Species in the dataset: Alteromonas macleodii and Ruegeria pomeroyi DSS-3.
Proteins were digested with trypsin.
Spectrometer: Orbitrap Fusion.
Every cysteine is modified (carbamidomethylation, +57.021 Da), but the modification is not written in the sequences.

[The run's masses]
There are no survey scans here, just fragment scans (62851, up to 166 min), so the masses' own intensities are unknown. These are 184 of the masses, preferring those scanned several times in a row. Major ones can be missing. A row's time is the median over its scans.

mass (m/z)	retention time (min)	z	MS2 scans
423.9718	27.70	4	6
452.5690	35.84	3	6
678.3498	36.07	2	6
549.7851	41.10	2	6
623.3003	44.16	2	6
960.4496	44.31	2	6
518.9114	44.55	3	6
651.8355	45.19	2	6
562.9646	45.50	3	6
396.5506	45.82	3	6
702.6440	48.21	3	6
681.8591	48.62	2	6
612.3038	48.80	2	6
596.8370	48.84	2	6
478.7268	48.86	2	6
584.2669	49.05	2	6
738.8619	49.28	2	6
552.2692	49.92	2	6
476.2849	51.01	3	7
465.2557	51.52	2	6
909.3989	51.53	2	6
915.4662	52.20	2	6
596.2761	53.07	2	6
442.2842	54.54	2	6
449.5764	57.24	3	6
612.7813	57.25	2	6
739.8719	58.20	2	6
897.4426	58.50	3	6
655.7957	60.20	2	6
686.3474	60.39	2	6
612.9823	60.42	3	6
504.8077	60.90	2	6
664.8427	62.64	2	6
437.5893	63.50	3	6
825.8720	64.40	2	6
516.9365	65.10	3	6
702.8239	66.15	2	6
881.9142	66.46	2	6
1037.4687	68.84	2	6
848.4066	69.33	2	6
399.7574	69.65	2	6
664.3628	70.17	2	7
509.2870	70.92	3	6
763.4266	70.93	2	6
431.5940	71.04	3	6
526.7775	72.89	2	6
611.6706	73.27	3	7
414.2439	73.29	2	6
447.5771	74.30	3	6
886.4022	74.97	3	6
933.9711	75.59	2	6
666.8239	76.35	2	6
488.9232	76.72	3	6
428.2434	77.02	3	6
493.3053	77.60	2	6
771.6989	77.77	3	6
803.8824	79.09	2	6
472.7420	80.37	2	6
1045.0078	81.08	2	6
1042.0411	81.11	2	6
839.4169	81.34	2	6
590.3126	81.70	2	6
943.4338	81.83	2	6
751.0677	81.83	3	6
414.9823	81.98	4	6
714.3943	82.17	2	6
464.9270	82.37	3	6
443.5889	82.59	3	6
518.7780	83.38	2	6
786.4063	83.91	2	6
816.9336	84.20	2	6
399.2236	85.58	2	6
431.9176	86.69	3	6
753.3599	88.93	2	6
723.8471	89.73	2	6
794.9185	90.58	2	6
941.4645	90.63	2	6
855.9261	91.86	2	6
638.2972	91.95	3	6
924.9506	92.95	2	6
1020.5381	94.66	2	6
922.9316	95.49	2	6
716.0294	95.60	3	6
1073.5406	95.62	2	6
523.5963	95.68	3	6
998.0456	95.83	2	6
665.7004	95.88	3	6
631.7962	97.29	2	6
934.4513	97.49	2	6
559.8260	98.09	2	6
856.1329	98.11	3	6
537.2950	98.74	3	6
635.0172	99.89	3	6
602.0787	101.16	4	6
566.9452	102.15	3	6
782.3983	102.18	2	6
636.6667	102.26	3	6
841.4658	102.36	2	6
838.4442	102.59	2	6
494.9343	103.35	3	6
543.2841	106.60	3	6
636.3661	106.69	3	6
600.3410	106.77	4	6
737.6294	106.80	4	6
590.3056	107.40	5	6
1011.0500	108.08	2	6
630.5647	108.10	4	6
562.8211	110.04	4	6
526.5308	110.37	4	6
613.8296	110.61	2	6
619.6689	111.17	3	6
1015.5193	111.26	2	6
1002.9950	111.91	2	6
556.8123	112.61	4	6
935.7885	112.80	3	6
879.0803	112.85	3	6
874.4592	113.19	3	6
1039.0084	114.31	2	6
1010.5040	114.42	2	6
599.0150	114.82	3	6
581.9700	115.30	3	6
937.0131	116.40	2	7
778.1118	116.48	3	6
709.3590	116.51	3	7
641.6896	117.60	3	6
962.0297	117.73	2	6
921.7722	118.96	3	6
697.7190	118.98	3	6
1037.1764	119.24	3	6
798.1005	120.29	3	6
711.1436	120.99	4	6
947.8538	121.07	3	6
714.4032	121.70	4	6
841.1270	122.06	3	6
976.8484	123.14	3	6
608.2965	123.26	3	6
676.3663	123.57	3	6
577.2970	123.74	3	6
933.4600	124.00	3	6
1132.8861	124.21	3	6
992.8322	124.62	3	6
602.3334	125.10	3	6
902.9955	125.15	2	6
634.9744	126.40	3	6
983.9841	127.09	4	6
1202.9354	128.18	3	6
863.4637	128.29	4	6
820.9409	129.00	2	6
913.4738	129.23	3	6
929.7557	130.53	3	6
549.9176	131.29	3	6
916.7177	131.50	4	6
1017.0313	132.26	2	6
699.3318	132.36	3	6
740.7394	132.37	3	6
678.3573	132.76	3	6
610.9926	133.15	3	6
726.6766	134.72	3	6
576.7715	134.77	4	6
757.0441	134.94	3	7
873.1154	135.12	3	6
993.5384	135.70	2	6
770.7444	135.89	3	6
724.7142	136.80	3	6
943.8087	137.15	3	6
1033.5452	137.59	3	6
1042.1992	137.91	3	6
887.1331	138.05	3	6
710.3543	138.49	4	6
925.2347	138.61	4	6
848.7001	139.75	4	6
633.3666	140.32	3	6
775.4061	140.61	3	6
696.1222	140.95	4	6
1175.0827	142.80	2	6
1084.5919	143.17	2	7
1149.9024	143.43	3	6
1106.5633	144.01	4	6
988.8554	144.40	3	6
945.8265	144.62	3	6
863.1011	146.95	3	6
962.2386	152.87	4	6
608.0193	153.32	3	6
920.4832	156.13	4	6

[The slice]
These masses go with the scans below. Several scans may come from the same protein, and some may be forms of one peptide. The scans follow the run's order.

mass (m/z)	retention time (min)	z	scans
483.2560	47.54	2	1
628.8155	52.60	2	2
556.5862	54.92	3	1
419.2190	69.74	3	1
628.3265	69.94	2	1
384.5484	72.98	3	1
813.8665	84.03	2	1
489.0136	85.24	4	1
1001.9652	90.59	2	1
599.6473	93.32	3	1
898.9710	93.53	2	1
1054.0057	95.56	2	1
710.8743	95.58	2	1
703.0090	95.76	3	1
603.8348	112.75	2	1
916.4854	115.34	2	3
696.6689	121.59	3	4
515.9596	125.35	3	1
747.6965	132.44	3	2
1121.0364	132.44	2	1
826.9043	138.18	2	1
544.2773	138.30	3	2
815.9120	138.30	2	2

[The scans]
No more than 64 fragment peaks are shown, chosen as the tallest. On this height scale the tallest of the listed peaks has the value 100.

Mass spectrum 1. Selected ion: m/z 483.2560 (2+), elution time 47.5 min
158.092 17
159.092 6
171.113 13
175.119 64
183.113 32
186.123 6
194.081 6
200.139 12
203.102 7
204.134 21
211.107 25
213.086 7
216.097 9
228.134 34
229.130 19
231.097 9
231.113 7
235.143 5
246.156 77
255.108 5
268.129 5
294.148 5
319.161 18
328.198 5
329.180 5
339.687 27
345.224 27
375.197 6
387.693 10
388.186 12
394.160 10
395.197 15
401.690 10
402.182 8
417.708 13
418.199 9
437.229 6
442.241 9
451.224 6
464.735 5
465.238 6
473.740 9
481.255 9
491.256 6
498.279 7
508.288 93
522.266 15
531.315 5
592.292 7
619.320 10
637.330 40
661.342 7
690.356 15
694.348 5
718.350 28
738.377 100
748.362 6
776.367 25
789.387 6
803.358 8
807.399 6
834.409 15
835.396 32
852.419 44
Ranking:
1. LNTEYVAR | near certain, 99%
Marked peaks: y1-17 = 158.092, internal-VA = 171.113, y1 = 175.119, a2 = 200.139, internal-TE-28 = 203.102, b2-17 = 211.107, internal-TE-18 = 213.086, internal-NT = 216.097, b2 = 228.134, y2-17 = 229.130, internal-TE = 231.097, y2 = 246.156, y3-17 = 328.198, b3 = 329.180, y3 = 345.224, internal-TEY = 394.160, y7-18(2+) = 417.708, y7-17(2+) = 418.199, y4-17 = 491.256, y4 = 508.288, y5-18 = 619.320, y5 = 637.330, y6 = 738.377, y7-18 = 834.409, y7-17 = 835.396, y7 = 852.419

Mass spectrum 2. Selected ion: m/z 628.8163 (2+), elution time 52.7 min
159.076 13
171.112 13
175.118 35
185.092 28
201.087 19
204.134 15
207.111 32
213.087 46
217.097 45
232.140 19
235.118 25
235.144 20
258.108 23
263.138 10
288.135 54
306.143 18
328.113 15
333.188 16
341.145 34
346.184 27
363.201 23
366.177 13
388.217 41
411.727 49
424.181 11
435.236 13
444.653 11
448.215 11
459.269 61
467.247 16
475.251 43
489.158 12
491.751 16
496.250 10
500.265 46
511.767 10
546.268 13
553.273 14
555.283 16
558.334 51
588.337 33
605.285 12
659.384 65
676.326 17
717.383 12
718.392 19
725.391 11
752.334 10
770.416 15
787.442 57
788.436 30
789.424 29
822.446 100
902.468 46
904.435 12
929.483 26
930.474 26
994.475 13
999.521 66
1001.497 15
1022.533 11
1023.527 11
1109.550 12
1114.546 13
Ranking:
1. FSAEPHLSPSGK | near certain, 99%
Marked peaks: y2 = 204.134, a2 = 207.111, b2-18 = 217.097, b3-18 = 288.135, b3 = 306.143, y7(2+) = 363.201, y4 = 388.217, y8(2+) = 411.727, internal-PHLS = 435.236, y9-18(2+) = 467.247, y5 = 475.251, y10(2+) = 511.767, y11-18(2+) = 546.268, y11(2+) = 555.283, y6 = 588.337, y7 = 725.391, y8 = 822.446, y10 = 1022.533, y11 = 1109.550
Likely co-fragmented peptide: AADPDQTVLNGR/2 at m/z 628.81, with y1 = 175.118, y2 = 232.140, b3 = 258.108, y3 = 346.184, y4 = 459.269, y5 = 558.334, y6 = 659.384, y7 = 787.442, y8 = 902.468, y9 = 999.521, y10 = 1114.546

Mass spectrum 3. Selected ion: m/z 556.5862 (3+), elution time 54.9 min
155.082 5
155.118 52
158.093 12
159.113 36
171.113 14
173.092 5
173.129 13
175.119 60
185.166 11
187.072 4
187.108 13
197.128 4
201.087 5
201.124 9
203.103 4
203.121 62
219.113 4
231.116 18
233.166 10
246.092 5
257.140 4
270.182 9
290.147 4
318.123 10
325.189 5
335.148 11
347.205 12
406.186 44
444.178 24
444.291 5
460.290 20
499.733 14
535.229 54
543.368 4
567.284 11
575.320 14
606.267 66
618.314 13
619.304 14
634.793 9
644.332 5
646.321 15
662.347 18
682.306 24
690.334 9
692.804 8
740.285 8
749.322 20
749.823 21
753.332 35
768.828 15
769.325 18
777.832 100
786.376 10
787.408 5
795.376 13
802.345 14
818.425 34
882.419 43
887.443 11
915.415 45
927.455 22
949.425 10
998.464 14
Ranking:
1. IGNDRETEFAEACR | near certain, 99%
Marked peaks: y1-17 = 158.093, b2 = 171.113, internal-AE-28 = 173.092, y1 = 175.119, internal-AE = 201.087, internal-FA = 219.113, y2-17 = 318.123, y2 = 335.148, y3 = 406.186, y4 = 535.229, y5 = 606.267, y10(2+) = 634.793, y12(2+) = 749.322, y12(2+)+i = 749.823, y6 = 753.332, y13-18(2+) = 768.828, y13-17(2+) = 769.325, y13(2+) = 777.832, b7 = 786.376, b8 = 915.415

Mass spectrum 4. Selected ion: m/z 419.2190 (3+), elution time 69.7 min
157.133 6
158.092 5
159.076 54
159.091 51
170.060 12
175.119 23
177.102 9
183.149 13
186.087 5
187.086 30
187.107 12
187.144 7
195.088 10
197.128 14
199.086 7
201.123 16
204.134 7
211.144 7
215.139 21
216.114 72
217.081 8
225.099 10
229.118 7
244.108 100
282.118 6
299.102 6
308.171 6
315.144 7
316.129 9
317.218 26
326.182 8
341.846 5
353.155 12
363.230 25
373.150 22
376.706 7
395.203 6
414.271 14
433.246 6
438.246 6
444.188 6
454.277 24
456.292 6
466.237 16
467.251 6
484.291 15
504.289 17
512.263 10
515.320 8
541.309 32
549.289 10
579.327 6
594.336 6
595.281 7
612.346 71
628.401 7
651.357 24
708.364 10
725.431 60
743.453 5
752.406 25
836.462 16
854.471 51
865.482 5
Ranking:
1. SAGWEIASHGLK | near certain, 99%
Marked peaks: b2 = 159.076, imm. W = 159.091, internal-SHG = 282.118, internal-HGL = 308.171, internal-AGW = 315.144, y3 = 317.218, internal-ASHG = 353.155, internal-GWE = 373.150, internal-SHGL = 395.203, internal-AGWE = 444.188, y4 = 454.277, y9-17(2+) = 512.263, y5 = 541.309, y10(2+) = 549.289, y6-18 = 594.336, y6 = 612.346, y7 = 725.431, y8-18 = 836.462, y8 = 854.471

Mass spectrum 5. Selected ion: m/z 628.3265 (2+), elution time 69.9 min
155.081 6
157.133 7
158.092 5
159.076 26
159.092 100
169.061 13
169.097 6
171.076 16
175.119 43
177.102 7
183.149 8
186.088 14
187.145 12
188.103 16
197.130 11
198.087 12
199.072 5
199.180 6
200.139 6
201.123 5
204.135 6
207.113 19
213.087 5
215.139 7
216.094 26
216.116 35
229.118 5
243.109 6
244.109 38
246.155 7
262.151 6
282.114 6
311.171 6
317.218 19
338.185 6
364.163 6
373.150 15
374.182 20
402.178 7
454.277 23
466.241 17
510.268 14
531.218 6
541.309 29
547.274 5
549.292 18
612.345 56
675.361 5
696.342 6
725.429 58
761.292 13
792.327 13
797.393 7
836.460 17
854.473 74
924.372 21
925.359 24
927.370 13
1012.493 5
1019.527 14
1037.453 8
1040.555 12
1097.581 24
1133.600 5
The same neutral mass as scan 4, in a different charge state and at about the same time. Shared peaks include that scan's b2, y3, y4, y5, y6, y7, y8 and y10(2+).
Ranking:
1. SAGWEIASHGLK | near certain, 99%
Marked peaks: b2 = 159.076, imm. W = 159.092, a3 = 188.103, b3-18 = 198.087, b3 = 216.094, internal-GW = 244.109, y3 = 317.218, internal-GWE = 373.150, a4 = 374.182, b4 = 402.178, y4 = 454.277, b5 = 531.218, y5 = 541.309, y10(2+) = 549.292, y6 = 612.345, y7 = 725.429, y8-18 = 836.460, y8 = 854.473, y9 = 1040.555, y10 = 1097.581

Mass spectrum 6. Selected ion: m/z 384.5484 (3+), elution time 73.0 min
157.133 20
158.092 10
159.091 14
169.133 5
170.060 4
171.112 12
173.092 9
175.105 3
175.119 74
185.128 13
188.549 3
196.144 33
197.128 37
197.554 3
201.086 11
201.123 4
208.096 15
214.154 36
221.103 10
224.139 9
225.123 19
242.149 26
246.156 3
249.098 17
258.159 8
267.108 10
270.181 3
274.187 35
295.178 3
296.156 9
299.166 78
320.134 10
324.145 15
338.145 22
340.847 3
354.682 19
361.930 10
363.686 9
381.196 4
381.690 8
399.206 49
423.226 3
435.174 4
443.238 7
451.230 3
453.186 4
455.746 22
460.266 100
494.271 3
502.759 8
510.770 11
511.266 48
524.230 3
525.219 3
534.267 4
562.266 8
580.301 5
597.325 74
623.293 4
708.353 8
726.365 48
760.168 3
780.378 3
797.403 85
Ranking:
1. LQIAEHWVR | near certain, 99%
Marked peaks: internal-IA-28 = 157.133, y1-17 = 158.092, imm. W = 159.091, internal-AE-28 = 173.092, y1 = 175.119, internal-IA = 185.128, internal-AE = 201.086, a2 = 214.154, b2-18 = 224.139, b2-17 = 225.123, b2 = 242.149, internal-EH-18 = 249.098, internal-EH = 267.108, y2 = 274.187, y4(2+) = 299.166, internal-AEH-18 = 320.134, internal-HW = 324.145, internal-AEH = 338.145, y5-18(2+) = 354.682, y5(2+) = 363.686, y6(2+) = 399.206, internal-EHW-18 = 435.174, y3-17 = 443.238, internal-IAEH = 451.230, internal-EHW = 453.186, y7(2+) = 455.746, y3 = 460.266, y8-18(2+) = 510.770, y8-17(2+) = 511.266, y4-17 = 580.301, y4 = 597.325, y5-18 = 708.353, y5 = 726.365, y6-17 = 780.378, y6 = 797.403

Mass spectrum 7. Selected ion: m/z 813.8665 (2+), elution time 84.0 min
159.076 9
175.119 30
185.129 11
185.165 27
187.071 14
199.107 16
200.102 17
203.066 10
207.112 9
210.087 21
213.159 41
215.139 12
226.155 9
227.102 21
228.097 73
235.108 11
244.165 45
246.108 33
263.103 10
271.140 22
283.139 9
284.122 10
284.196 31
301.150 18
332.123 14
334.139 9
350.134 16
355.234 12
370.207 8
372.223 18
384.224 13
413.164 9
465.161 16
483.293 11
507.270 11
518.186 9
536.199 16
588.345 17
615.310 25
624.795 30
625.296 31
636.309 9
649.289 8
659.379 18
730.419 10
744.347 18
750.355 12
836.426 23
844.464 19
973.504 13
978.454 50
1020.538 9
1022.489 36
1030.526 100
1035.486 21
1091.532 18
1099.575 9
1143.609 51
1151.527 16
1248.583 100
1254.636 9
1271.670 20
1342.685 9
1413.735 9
Ranking:
1. DSFDALYAEGGEGAPK | near certain, 99%
Marked peaks: b2 = 203.066, y2-18 = 226.155, y2 = 244.165, b3-18 = 332.123, b3 = 350.134, y4 = 372.223, b4 = 465.161, b5-18 = 518.186, b5 = 536.199, y7 = 615.310, b6 = 649.289, y8 = 744.347, y10 = 978.454, y11 = 1091.532
Likely co-fragmented peptide: ASSMPEGESLENFAR/2 at m/z 812.87, with b2 = 159.076, y1 = 175.119, b3 = 246.108, y4 = 507.270, y5 = 636.309, y7 = 836.426, y9 = 1022.489, y10 = 1151.527, y11 = 1248.583

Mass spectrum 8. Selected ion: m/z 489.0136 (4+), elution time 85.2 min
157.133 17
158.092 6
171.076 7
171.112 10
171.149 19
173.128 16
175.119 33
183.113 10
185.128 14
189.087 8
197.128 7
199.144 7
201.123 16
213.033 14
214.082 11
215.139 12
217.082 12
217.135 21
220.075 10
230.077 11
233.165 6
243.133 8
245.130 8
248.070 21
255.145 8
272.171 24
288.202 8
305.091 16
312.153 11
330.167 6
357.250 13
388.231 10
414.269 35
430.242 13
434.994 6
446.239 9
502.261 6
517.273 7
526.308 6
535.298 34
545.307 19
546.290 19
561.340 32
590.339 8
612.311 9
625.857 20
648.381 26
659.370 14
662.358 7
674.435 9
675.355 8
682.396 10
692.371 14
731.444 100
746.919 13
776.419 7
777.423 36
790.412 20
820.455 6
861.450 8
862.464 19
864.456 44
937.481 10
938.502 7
Ranking:
1. TDPFEIAQSHGVQVIRR | near certain, 99%
Marked peaks: y1-17 = 158.092, y1 = 175.119, a2 = 189.087, b2 = 217.082, y15(4+) = 434.994, y9(2+) = 526.308, y10(2+) = 590.339, y11(2+) = 625.857, y12(2+) = 682.396, y13(2+) = 746.919, y14(2+) = 820.455
Likely co-fragmented peptide: LSELFNVR/2 at m/z 489.27, with b2 = 201.123, b3 = 330.167, y3 = 388.231, y4 = 535.298, y5 = 648.381, y6 = 777.423, y7 = 864.456

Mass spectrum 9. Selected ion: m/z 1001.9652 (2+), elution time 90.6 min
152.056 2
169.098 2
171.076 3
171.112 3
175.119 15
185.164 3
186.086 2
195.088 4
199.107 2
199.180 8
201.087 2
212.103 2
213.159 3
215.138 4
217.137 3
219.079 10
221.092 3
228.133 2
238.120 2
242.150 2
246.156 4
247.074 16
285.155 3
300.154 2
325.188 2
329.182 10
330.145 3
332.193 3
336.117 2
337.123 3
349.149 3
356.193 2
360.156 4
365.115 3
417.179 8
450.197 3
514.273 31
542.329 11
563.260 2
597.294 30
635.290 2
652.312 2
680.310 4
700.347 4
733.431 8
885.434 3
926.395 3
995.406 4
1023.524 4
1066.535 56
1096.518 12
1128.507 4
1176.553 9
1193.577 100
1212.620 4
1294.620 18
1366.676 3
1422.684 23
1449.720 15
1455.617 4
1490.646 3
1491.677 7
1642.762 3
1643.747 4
Ranking:
1. DMIGYGATPPNANWPGNAR with an M+1 precursor | near certain, 99%
Marked peaks: internal-IG = 171.112, y1 = 175.119, internal-NA = 186.086, internal-TP = 199.107, internal-PN = 212.103, a2 = 219.079, internal-GY = 221.092, y2 = 246.156, b2 = 247.074, internal-GYGA = 349.149, b3 = 360.156, b4 = 417.179, y5 = 514.273, y11(2+) = 597.294, internal-PPNANW = 680.310, y6 = 700.347, y8 = 885.434, y10 = 1096.518, y11-17 = 1176.553, y11 = 1193.577, y12 = 1294.620, y14 = 1422.684

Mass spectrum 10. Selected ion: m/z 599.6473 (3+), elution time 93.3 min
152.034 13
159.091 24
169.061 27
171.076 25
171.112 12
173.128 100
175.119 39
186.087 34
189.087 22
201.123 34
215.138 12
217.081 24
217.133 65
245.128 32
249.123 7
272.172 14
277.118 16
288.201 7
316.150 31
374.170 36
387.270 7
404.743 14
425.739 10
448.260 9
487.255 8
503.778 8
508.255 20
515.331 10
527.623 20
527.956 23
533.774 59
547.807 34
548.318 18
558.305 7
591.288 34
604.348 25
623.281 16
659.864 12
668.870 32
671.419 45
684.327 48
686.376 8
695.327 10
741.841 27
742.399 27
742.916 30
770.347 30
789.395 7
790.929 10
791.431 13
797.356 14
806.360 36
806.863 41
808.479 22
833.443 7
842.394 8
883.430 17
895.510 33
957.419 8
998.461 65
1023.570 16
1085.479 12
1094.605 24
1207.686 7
Compared with scan 8, the neutral mass is about 156.11 Da lighter. Shared peaks include scan 8's b2 and y1. Moved by the same mass, divided by the ion's charge: scan 8's y9(2+) to 448.260 (y8(2+) here), y11(2+) to 547.807 (y10(2+) here), y12(2+) to 604.348 (y11(2+) here), y13(2+) to 668.870 (y12(2+) here), y14(2+) to 742.399 (y13(2+) here).
Ranking:
1. TDPFEIAQSHGVQVIR | near certain, 99%
Marked peaks: y1 = 175.119, a2 = 189.087, b2 = 217.081, y2 = 288.201, internal-PFE = 374.170, y3 = 387.270, y7(2+) = 404.743, y8(2+) = 448.260, internal-PFEI = 487.255, y9-17(2+) = 503.778, y4 = 515.331, y14(3+) = 527.623, y14(3+)+i = 527.956, y10(2+) = 547.807, y11(2+) = 604.348, y12-18(2+) = 659.864, y12(2+) = 668.870, y6 = 671.419, y13(2+) = 742.399, y14(2+) = 790.929, y14(2+)+i = 791.431, y7 = 808.479, y8 = 895.510, y9 = 1023.570, y10 = 1094.605, y11 = 1207.686
Likely co-fragmented peptide: IGADFFNCVR/2 at m/z 599.79, with b2 = 171.112, y5 = 695.327, y6 = 842.394, y7 = 957.419, y9 = 1085.479

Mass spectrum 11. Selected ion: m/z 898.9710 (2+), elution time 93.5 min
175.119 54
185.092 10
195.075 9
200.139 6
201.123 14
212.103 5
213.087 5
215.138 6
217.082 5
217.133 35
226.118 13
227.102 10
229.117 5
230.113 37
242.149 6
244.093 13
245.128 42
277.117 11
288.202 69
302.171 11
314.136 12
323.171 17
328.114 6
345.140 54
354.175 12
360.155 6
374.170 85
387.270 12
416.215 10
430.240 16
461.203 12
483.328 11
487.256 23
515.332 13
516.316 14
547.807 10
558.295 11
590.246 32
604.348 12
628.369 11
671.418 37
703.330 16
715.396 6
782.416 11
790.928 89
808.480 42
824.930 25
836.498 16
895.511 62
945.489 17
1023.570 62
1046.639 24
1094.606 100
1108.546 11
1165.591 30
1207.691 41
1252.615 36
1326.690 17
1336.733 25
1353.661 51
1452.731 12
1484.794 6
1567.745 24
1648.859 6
Same neutral mass as scan 10, at another charge and at about the same time. Recurring here: scan 10's y7, y8, y9, y10, y10(2+), y11, y11(2+) and y14(2+).
Ranking:
1. TDPFEIAQSHGVQVIR | near certain, 99%
Marked peaks: y1 = 175.119, internal-DP-28 = 185.092, internal-DP = 213.087, b2 = 217.082, internal-PF-28 = 217.133, internal-PF = 245.128, internal-FE = 277.117, y2 = 288.202, b3 = 314.136, internal-DPF = 360.155, internal-PFE = 374.170, y3 = 387.270, b4 = 461.203, internal-PFEI = 487.256, y4 = 515.332, y10(2+) = 547.807, internal-PFEIA = 558.295, b5 = 590.246, y11(2+) = 604.348, y6 = 671.418, b6 = 703.330, y14-17(2+) = 782.416, y14(2+) = 790.928, y7 = 808.480, y8 = 895.511, y9 = 1023.570, y10 = 1094.606, y11 = 1207.691, y12 = 1336.733

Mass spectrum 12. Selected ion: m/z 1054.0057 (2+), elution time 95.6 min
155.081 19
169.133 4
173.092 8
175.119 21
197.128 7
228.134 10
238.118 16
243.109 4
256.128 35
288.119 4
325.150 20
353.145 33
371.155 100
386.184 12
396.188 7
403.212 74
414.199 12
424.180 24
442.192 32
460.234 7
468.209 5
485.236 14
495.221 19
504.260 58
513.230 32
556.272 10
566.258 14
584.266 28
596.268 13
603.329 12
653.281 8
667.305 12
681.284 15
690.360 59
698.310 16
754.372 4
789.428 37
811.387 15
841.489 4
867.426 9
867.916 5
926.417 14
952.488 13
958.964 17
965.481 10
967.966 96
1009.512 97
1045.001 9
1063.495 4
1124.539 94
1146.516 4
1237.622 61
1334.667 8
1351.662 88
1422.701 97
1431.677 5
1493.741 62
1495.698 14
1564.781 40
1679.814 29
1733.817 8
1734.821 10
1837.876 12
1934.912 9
Ranking:
1. TAPGTDAAANLDGYVSVTPMR | near certain, 99%
Marked peaks: b2-18 = 155.081, b2 = 173.092, y1 = 175.119, internal-NL = 228.134, internal-PGT-18 = 238.118, internal-PGT = 256.128, internal-TDA = 288.119, internal-PGTD = 371.155, y3-17 = 386.184, y3 = 403.212, internal-ANLD = 414.199, internal-PGTDA = 442.192, y4 = 504.260, internal-PGTDAA = 513.230, b7-18 = 596.268, y5 = 603.329, b8-18 = 667.305, y6 = 690.360, y7 = 789.428, y8 = 952.488, y19-18(2+) = 958.964, y19(2+) = 967.966, y9 = 1009.512, precursor-18(2+) = 1045.001, y10 = 1124.539, y11 = 1237.622, y12 = 1351.662, y13 = 1422.701, y14 = 1493.741, y15 = 1564.781, y16 = 1679.814, y18 = 1837.876, y19 = 1934.912

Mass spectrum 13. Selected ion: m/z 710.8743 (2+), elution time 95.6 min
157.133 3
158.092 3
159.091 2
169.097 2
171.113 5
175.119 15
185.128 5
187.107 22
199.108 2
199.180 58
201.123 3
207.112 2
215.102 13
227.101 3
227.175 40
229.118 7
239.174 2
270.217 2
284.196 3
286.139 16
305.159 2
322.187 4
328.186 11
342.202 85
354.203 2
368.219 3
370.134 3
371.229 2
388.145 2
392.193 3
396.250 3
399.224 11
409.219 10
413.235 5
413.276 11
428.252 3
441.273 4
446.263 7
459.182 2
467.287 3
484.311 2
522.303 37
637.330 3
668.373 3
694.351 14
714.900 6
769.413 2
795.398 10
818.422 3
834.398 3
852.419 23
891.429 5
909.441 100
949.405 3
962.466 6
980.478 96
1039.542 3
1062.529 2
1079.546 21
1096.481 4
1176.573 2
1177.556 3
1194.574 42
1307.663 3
Ranking:
1. LLDVAGGTGDISFR | near certain, 99%
Marked peaks: y1-17 = 158.092, internal-VA = 171.113, y1 = 175.119, internal-DV-28 = 187.107, a2 = 199.180, internal-IS = 201.123, internal-DV = 215.102, b2 = 227.175, internal-LD = 229.118, internal-DVA = 286.139, y2-17 = 305.159, y2 = 322.187, internal-LDV = 328.186, b3 = 342.202, y3-17 = 392.193, internal-LDVA = 399.224, y3 = 409.219, a4 = 413.276, b4 = 441.273, y4 = 522.303, y5 = 637.330, y6 = 694.351, y7 = 795.398, y8 = 852.419, y9-18 = 891.429, y9 = 909.441, y10-18 = 962.466, y10 = 980.478, y11-17 = 1062.529, y11 = 1079.546, y12-18 = 1176.573, y12-17 = 1177.556, y12 = 1194.574, y13 = 1307.663

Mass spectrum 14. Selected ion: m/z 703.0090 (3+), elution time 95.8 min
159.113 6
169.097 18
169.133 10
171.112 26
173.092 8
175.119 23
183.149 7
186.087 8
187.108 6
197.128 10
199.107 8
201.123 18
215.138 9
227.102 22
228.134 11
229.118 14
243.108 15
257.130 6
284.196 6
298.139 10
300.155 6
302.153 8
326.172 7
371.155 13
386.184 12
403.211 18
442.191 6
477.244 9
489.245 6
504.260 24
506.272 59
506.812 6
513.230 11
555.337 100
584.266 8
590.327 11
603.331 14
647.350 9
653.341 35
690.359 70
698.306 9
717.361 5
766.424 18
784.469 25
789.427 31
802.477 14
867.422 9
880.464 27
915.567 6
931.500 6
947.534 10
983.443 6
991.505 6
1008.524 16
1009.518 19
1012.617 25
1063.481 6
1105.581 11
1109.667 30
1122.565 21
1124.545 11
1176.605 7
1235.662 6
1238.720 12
The same neutral mass as scan 12, in a different charge state and at about the same time. Shared peaks include scan 12's y1, y3, y4, y5, y6, y7, y9 and y10.
Ranking:
1. TAPGTDAAANLDGYVSVTPMR | very likely, 90%
Marked peaks: b2 = 173.092, y1 = 175.119, internal-PGTD = 371.155, y3-17 = 386.184, y3 = 403.211, internal-PGTDA = 442.191, y4 = 504.260, internal-PGTDAA = 513.230, y5 = 603.331, y6 = 690.359, y7 = 789.427, y9-18 = 991.505, y9 = 1009.518, y10 = 1124.545
Likely co-fragmented peptide: VALNQNLFPAYR/2 at m/z 703.38, with b2 = 171.112, b3 = 284.196, y4 = 506.272, y5 = 653.341, y6 = 766.424, y7 = 880.464, y8 = 1008.524, y9 = 1122.565

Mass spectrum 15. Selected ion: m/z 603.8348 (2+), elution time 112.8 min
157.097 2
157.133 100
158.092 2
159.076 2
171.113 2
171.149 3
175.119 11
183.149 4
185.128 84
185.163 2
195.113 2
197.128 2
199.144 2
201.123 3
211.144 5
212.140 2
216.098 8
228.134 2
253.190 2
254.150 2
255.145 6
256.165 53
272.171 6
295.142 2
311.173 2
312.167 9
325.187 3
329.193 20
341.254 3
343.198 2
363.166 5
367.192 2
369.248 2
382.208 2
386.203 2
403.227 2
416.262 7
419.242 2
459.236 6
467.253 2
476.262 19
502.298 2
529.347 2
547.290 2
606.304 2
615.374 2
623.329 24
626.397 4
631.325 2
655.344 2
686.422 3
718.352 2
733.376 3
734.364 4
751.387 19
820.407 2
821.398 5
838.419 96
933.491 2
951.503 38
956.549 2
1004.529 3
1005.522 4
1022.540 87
Ranking:
1. AIALSQFFGPR | near certain, 99%
Marked peaks: a2 = 157.133, y1-17 = 158.092, y1 = 175.119, b2 = 185.128, internal-LS = 201.123, internal-SQ = 216.098, y2-17 = 255.145, b3 = 256.165, y2 = 272.171, internal-FF = 295.142, y5(2+) = 312.167, y3 = 329.193, a4 = 341.254, internal-SQF = 363.166, b4 = 369.248, y4-17 = 459.236, y8-18(2+) = 467.253, y4 = 476.262, y5-17 = 606.304, y5 = 623.329, y6-17 = 734.364, y6 = 751.387, y7-18 = 820.407, y7-17 = 821.398, y7 = 838.419, y8-18 = 933.491, y8 = 951.503, y9-18 = 1004.529, y9-17 = 1005.522, y9 = 1022.540

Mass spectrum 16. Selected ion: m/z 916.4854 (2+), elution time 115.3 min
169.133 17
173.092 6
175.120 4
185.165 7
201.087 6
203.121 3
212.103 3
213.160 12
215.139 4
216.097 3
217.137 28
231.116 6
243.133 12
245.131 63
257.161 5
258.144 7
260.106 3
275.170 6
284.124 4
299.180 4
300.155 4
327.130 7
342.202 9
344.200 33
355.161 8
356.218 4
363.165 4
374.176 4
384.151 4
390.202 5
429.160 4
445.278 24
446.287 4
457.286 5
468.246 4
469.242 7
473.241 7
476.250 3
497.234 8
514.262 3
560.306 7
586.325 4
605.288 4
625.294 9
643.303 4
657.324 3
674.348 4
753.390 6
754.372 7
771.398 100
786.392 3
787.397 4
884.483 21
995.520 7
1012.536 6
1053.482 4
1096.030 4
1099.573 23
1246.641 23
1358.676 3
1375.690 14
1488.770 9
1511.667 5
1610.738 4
Ranking:
1. LMVLEFSQLPNDGLQK | near certain, 99%
Marked peaks: internal-VL-28 = 185.165, internal-MV-28 = 203.121, internal-PN = 212.103, internal-VL = 213.160, internal-LE-28 = 215.139, internal-SQ = 216.097, a2 = 217.137, internal-MV = 231.116, internal-LE = 243.133, b2 = 245.131, y2-18 = 257.161, y2-17 = 258.144, y2 = 275.170, internal-PND = 327.130, internal-VLE = 342.202, b3 = 344.200, internal-FSQ = 363.165, internal-PNDG = 384.151, internal-LEF = 390.202, y4 = 445.278, b4 = 457.286, internal-MVLE = 473.241, internal-FSQL = 476.250, internal-PNDGL = 497.234, y5 = 560.306, b5 = 586.325, internal-PNDGLQ = 625.294, y6-17 = 657.324, y6 = 674.348, y7-18 = 753.390, y7-17 = 754.372, y7 = 771.398, y8 = 884.483, y9-17 = 995.520, y9 = 1012.536, y10 = 1099.573, y11 = 1246.641, y12 = 1375.690, y13 = 1488.770

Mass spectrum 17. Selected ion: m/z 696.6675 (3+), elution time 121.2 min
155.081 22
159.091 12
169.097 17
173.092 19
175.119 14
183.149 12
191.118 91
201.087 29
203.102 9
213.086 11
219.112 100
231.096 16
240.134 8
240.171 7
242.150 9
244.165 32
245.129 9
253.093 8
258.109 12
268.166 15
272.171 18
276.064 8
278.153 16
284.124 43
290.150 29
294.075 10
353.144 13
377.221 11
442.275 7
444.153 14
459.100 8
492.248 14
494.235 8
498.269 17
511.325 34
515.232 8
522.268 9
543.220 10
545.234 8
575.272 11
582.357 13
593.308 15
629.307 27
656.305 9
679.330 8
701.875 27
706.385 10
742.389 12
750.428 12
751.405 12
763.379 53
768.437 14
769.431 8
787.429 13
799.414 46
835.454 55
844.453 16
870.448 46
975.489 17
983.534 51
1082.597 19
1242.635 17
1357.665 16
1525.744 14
Ranking:
1. FAAEGSPADCVLAGLHDVMK | near certain, 99%
Marked peaks: internal-PA = 169.097, internal-AE-28 = 173.092, a2 = 191.118, internal-AE = 201.087, b2 = 219.112, internal-LAG = 242.150, internal-HD = 253.093, internal-AEG = 258.109, internal-DC = 276.064, y2 = 278.153, internal-PAD = 284.124, b3 = 290.150, y3 = 377.221, internal-PADC = 444.153, y4 = 492.248, internal-PADCV = 543.220, b6-18 = 545.234, y5 = 629.307, internal-PADCVL = 656.305, y12(2+) = 679.330, y6 = 742.389, y14(2+) = 763.379, y7 = 799.414, y8 = 870.448, y9 = 983.534, y10 = 1082.597, y11 = 1242.635, y12 = 1357.665, y14 = 1525.744

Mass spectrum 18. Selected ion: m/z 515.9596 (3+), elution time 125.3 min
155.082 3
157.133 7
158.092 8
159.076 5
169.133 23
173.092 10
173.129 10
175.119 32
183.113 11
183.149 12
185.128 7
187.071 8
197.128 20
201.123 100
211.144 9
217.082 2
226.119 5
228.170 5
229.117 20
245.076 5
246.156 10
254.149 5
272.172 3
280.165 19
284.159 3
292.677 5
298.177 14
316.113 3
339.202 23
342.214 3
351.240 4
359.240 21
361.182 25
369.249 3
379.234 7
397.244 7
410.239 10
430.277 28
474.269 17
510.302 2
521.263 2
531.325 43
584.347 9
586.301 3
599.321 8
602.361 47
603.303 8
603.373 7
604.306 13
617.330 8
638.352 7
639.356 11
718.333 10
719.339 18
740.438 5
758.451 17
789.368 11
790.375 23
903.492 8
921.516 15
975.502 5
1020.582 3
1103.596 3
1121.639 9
Ranking:
1. DLPVTVYGVATALAR | near certain, 99%
Marked peaks: internal-AT-18 = 155.082, internal-AL-28 = 157.133, y1-17 = 158.092, internal-PV-28 = 169.133, internal-AT = 173.092, y1 = 175.119, internal-LP-28 = 183.149, internal-AL = 185.128, internal-PV = 197.128, a2 = 201.123, internal-LP = 211.144, b2 = 229.117, y2 = 246.156, y6-18(2+) = 292.677, a3 = 298.177, y3-17 = 342.214, y3 = 359.240, internal-PVTV = 397.244, y4 = 430.277, y5 = 531.325, y6-18 = 584.347, y6 = 602.361, internal-PVTVYG = 617.330, y8-18 = 740.438, y8 = 758.451, y9 = 921.516, y10 = 1020.582, y11 = 1121.639

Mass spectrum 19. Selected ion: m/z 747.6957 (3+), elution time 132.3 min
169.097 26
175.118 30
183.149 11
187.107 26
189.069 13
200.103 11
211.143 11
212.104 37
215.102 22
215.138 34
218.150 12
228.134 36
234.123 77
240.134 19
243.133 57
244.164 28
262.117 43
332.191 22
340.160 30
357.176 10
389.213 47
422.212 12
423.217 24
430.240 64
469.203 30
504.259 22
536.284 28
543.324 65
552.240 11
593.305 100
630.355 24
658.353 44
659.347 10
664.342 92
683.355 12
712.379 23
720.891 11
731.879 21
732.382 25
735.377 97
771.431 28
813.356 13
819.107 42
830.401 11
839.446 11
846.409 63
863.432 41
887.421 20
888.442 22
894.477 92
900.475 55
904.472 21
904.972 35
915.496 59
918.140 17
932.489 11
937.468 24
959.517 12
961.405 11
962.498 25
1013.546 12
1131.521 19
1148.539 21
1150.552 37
Ranking:
1. NFPNQETFLGMVQAAGFGNAK | near certain, 99%
Marked peaks: internal-AAG = 200.103, y2 = 218.150, a2 = 234.123, b2 = 262.117, y3 = 332.191, internal-PNQ = 340.160, y4 = 389.213, internal-PNQE = 469.203, y5 = 536.284, y6 = 593.305, y7 = 664.342, y8 = 735.377, b7-18 = 813.356, y9-17 = 846.409, y9 = 863.432, b8-17 = 961.405, y10 = 962.498, b10-17 = 1131.521, b10 = 1148.539, y12 = 1150.552

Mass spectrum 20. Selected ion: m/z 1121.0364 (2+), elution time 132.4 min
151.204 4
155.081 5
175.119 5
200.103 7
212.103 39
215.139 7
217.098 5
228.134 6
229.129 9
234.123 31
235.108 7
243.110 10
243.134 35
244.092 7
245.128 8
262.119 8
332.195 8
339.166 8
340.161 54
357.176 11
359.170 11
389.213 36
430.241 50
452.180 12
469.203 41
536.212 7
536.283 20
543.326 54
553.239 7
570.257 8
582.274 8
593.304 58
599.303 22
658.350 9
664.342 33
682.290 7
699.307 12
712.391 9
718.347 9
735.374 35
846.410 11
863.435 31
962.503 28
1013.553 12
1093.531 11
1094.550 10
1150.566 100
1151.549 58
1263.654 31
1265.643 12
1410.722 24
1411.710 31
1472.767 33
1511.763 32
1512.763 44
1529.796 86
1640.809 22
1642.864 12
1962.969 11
Same neutral mass as scan 19, in a different charge state and at about the same time. Shared peaks include scan 19's y4, y5, y6, y7, y8, y9, y10 and y12.
Ranking:
1. NFPNQETFLGMVQAAGFGNAK | near certain, 99%
Marked peaks: internal-QA = 200.103, internal-PN = 212.103, internal-VQ = 228.134, a2 = 234.123, internal-NQ = 243.110, internal-FP = 245.128, b2 = 262.119, y3 = 332.195, internal-PNQ = 340.161, b3 = 359.170, y4 = 389.213, internal-PNQE = 469.203, y5 = 536.283, y6 = 593.304, y7 = 664.342, y8-17 = 718.347, y8 = 735.374, y9-17 = 846.410, y9 = 863.435, y10 = 962.503, y11 = 1093.531, y12 = 1150.566, y13 = 1263.654, y14 = 1410.722, y15 = 1511.763, y15+i = 1512.763, y16 = 1640.809

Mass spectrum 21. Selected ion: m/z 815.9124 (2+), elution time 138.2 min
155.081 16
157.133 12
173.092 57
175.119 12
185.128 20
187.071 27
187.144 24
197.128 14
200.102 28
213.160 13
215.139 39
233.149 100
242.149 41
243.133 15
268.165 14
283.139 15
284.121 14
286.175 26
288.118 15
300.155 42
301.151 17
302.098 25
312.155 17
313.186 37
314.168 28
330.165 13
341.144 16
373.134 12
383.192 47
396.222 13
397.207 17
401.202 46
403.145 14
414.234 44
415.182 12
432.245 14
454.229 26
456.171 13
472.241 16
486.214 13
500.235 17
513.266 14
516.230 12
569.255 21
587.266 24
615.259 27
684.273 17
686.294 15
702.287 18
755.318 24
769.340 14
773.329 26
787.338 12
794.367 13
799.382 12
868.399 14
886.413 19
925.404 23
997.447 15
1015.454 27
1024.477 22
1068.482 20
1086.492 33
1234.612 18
Ranking:
1. ADLTADDALEALQATL | near certain, 99%
Marked peaks: internal-TA-18 = 155.081, internal-AL-28 = 157.133, internal-TA = 173.092, internal-AL = 185.128, b2 = 187.071, internal-QA = 200.102, y2-18 = 215.139, y2 = 233.149, internal-LQ = 242.149, internal-LE = 243.133, internal-QAT-18 = 283.139, y3-18 = 286.175, internal-TAD = 288.118, b3 = 300.155, internal-QAT = 301.151, internal-ADD = 302.098, internal-DLT-18 = 312.155, internal-ALQ = 313.186, internal-ALE = 314.168, internal-DLT = 330.165, internal-ADDA = 373.134, b4-18 = 383.192, b4 = 401.202, internal-TADD = 403.145, y4-18 = 414.234, internal-DDAL = 415.182, y4 = 432.245, b5-18 = 454.229, b5 = 472.241, b6-18 = 569.255, b6 = 587.266, b7 = 702.287, b8-18 = 755.318, b8 = 773.329, b9-18 = 868.399, b9 = 886.413, b10-18 = 997.447, b10 = 1015.454, b11-18 = 1068.482, b11 = 1086.492
Likely co-fragmented peptide: VLMLDEPTAGVSPIVMDELFDR/3 at m/z 816.41, with y1 = 175.119, b2 = 213.160, y6 = 794.367, y7 = 925.404, y8 = 1024.477, y10 = 1234.612

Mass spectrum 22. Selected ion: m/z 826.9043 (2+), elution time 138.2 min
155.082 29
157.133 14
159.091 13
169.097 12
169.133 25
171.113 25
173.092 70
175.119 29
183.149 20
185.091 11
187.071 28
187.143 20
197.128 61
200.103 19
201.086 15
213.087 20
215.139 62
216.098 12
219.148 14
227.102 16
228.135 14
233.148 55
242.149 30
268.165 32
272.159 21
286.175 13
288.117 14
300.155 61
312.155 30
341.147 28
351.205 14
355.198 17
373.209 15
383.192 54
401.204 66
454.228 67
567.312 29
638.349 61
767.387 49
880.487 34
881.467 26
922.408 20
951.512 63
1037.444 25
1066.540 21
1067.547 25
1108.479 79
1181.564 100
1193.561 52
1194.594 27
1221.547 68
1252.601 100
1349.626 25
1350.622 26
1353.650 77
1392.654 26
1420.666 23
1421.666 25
Relative to scan 21, this peptide measures about 21.98 Da heavier. Recurring here: that scan's b2, b3, b4 and y2. Moved by the same mass: that scan's b10 to 1037.444, b11 to 1108.479.
Ranking:
1. ADLTADDALEALQATL with a sodium ion in place of a proton (+21.982 Da); the site is not settled | very likely, 90%
Marked peaks: internal-TA-18 = 155.082, internal-TA = 173.092, b2 = 187.071, internal-QA = 200.103, y2-18 = 215.139, y2 = 233.148, internal-LQ = 242.149, a3 = 272.159, y3-18 = 286.175, internal-TAD = 288.117, b3 = 300.155, a4 = 373.209, b4-18 = 383.192, b4 = 401.204, b5-18 = 454.228, y7 = 767.387, y8 = 880.487, y9 = 951.512, b10 = 1037.444, y10 = 1066.540, y10+i = 1067.547, b11 = 1108.479, y11 = 1181.564, a12 = 1193.561, b12 = 1221.547, y12 = 1252.601, b13 = 1349.626, b13+i = 1350.622, y13 = 1353.650, a14 = 1392.654, b14 = 1420.666, b14+i = 1421.666

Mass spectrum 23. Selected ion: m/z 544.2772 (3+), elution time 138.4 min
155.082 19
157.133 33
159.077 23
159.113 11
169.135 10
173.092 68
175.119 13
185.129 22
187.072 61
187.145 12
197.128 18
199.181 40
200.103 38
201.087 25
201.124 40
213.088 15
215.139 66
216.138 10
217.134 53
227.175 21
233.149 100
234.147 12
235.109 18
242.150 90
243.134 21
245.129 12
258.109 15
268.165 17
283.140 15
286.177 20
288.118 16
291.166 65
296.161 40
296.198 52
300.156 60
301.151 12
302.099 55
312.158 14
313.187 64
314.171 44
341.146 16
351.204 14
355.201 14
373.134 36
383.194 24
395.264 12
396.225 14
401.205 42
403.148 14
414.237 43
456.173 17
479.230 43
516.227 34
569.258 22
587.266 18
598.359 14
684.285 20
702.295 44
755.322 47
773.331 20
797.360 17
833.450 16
Same neutral mass as scan 21, at another charge and at about the same time. Shared peaks include scan 21's b2, b3, b4, b6, b7, b8 and y2.
Ranking:
1. ADLTADDALEALQATL | very likely, 90%
Marked peaks: a2 = 159.077, b2 = 187.072, y2-18 = 215.139, y2 = 233.149, internal-QAT-18 = 283.140, y3-18 = 286.177, internal-TAD = 288.118, internal-ALE-18 = 296.161, b3 = 300.156, internal-QAT = 301.151, internal-ADD = 302.099, internal-ALQ = 313.187, internal-ALE = 314.171, internal-ADDA = 373.134, b4-18 = 383.194, b4 = 401.205, internal-TADD = 403.148, y4-18 = 414.237, b6-18 = 569.258, b6 = 587.266, y6-18 = 598.359, b7-18 = 684.285, b7 = 702.295, b8-18 = 755.322, b8 = 773.331

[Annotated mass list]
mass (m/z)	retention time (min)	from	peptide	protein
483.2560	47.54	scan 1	LNTEYVAR	Chitooligosaccharide deacetylase (Q5LV30)
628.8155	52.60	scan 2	FSAEPHLSPSGK	surE
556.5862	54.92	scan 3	IGNDRETEFAEACR	Chitooligosaccharide deacetylase (Q5LV30)
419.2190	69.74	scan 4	SAGWEIASHGLK	Chitooligosaccharide deacetylase (Q5LV30)
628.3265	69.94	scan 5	SAGWEIASHGLK	Chitooligosaccharide deacetylase (Q5LV30)
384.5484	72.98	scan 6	LQIAEHWVR	Chitooligosaccharide deacetylase (Q5LV30)
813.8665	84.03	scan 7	DSFDALYAEGGEGAPK	Chitooligosaccharide deacetylase (Q5LV30)
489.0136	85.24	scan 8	TDPFEIAQSHGVQVIRR	surE
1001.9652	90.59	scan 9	DMIGYGATPPNANWPGNAR with an M+1 precursor	Chitooligosaccharide deacetylase (Q5LV30)
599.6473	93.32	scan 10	TDPFEIAQSHGVQVIR	surE
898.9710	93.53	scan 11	TDPFEIAQSHGVQVIR	surE
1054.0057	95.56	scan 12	TAPGTDAAANLDGYVSVTPMR	surE
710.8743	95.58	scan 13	LLDVAGGTGDISFR	ubiE
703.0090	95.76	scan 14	TAPGTDAAANLDGYVSVTPMR	surE
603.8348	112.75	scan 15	AIALSQFFGPR	surE
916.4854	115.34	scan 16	LMVLEFSQLPNDGLQK	ubiE
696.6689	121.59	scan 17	FAAEGSPADCVLAGLHDVMK	surE
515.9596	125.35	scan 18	DLPVTVYGVATALAR	Chitooligosaccharide deacetylase (Q5LV30)
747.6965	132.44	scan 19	NFPNQETFLGMVQAAGFGNAK	ubiE
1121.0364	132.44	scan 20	NFPNQETFLGMVQAAGFGNAK	ubiE
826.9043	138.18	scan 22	ADLTADDALEALQATL with a sodium ion in place of a proton (+21.982 Da) (unlocalised)	surE
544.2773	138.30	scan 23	ADLTADDALEALQATL	surE
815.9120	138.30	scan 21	ADLTADDALEALQATL	surE

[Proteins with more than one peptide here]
- Scans 1, 3, 4, 5, 6, 7, 9 and 18: 7 peptides of Chitooligosaccharide deacetylase (SPO0872, Q5LV30). These scans cover residues 9-27, 93-107, 117-128, 234-249, 288-296, 410-417 and 442-455 of its 471 residues.
- Scans 2, 8, 10, 11, 12, 14, 15, 17, 21, 22 and 23: 7 peptides of 5'-nucleotidase SurE (surE, Q5LQ08). These scans cover residues 65-84, 124-134, 139-155, 199-210 and 224-260 of its 260 residues.
- Scans 13, 16, 19 and 20: 3 peptides of Ubiquinone/menaquinone biosynthesis C-methyltransferase UbiE (ubiE, Q5LWU0). These scans cover residues 74-87, 172-187 and 220-240 of its 257 residues.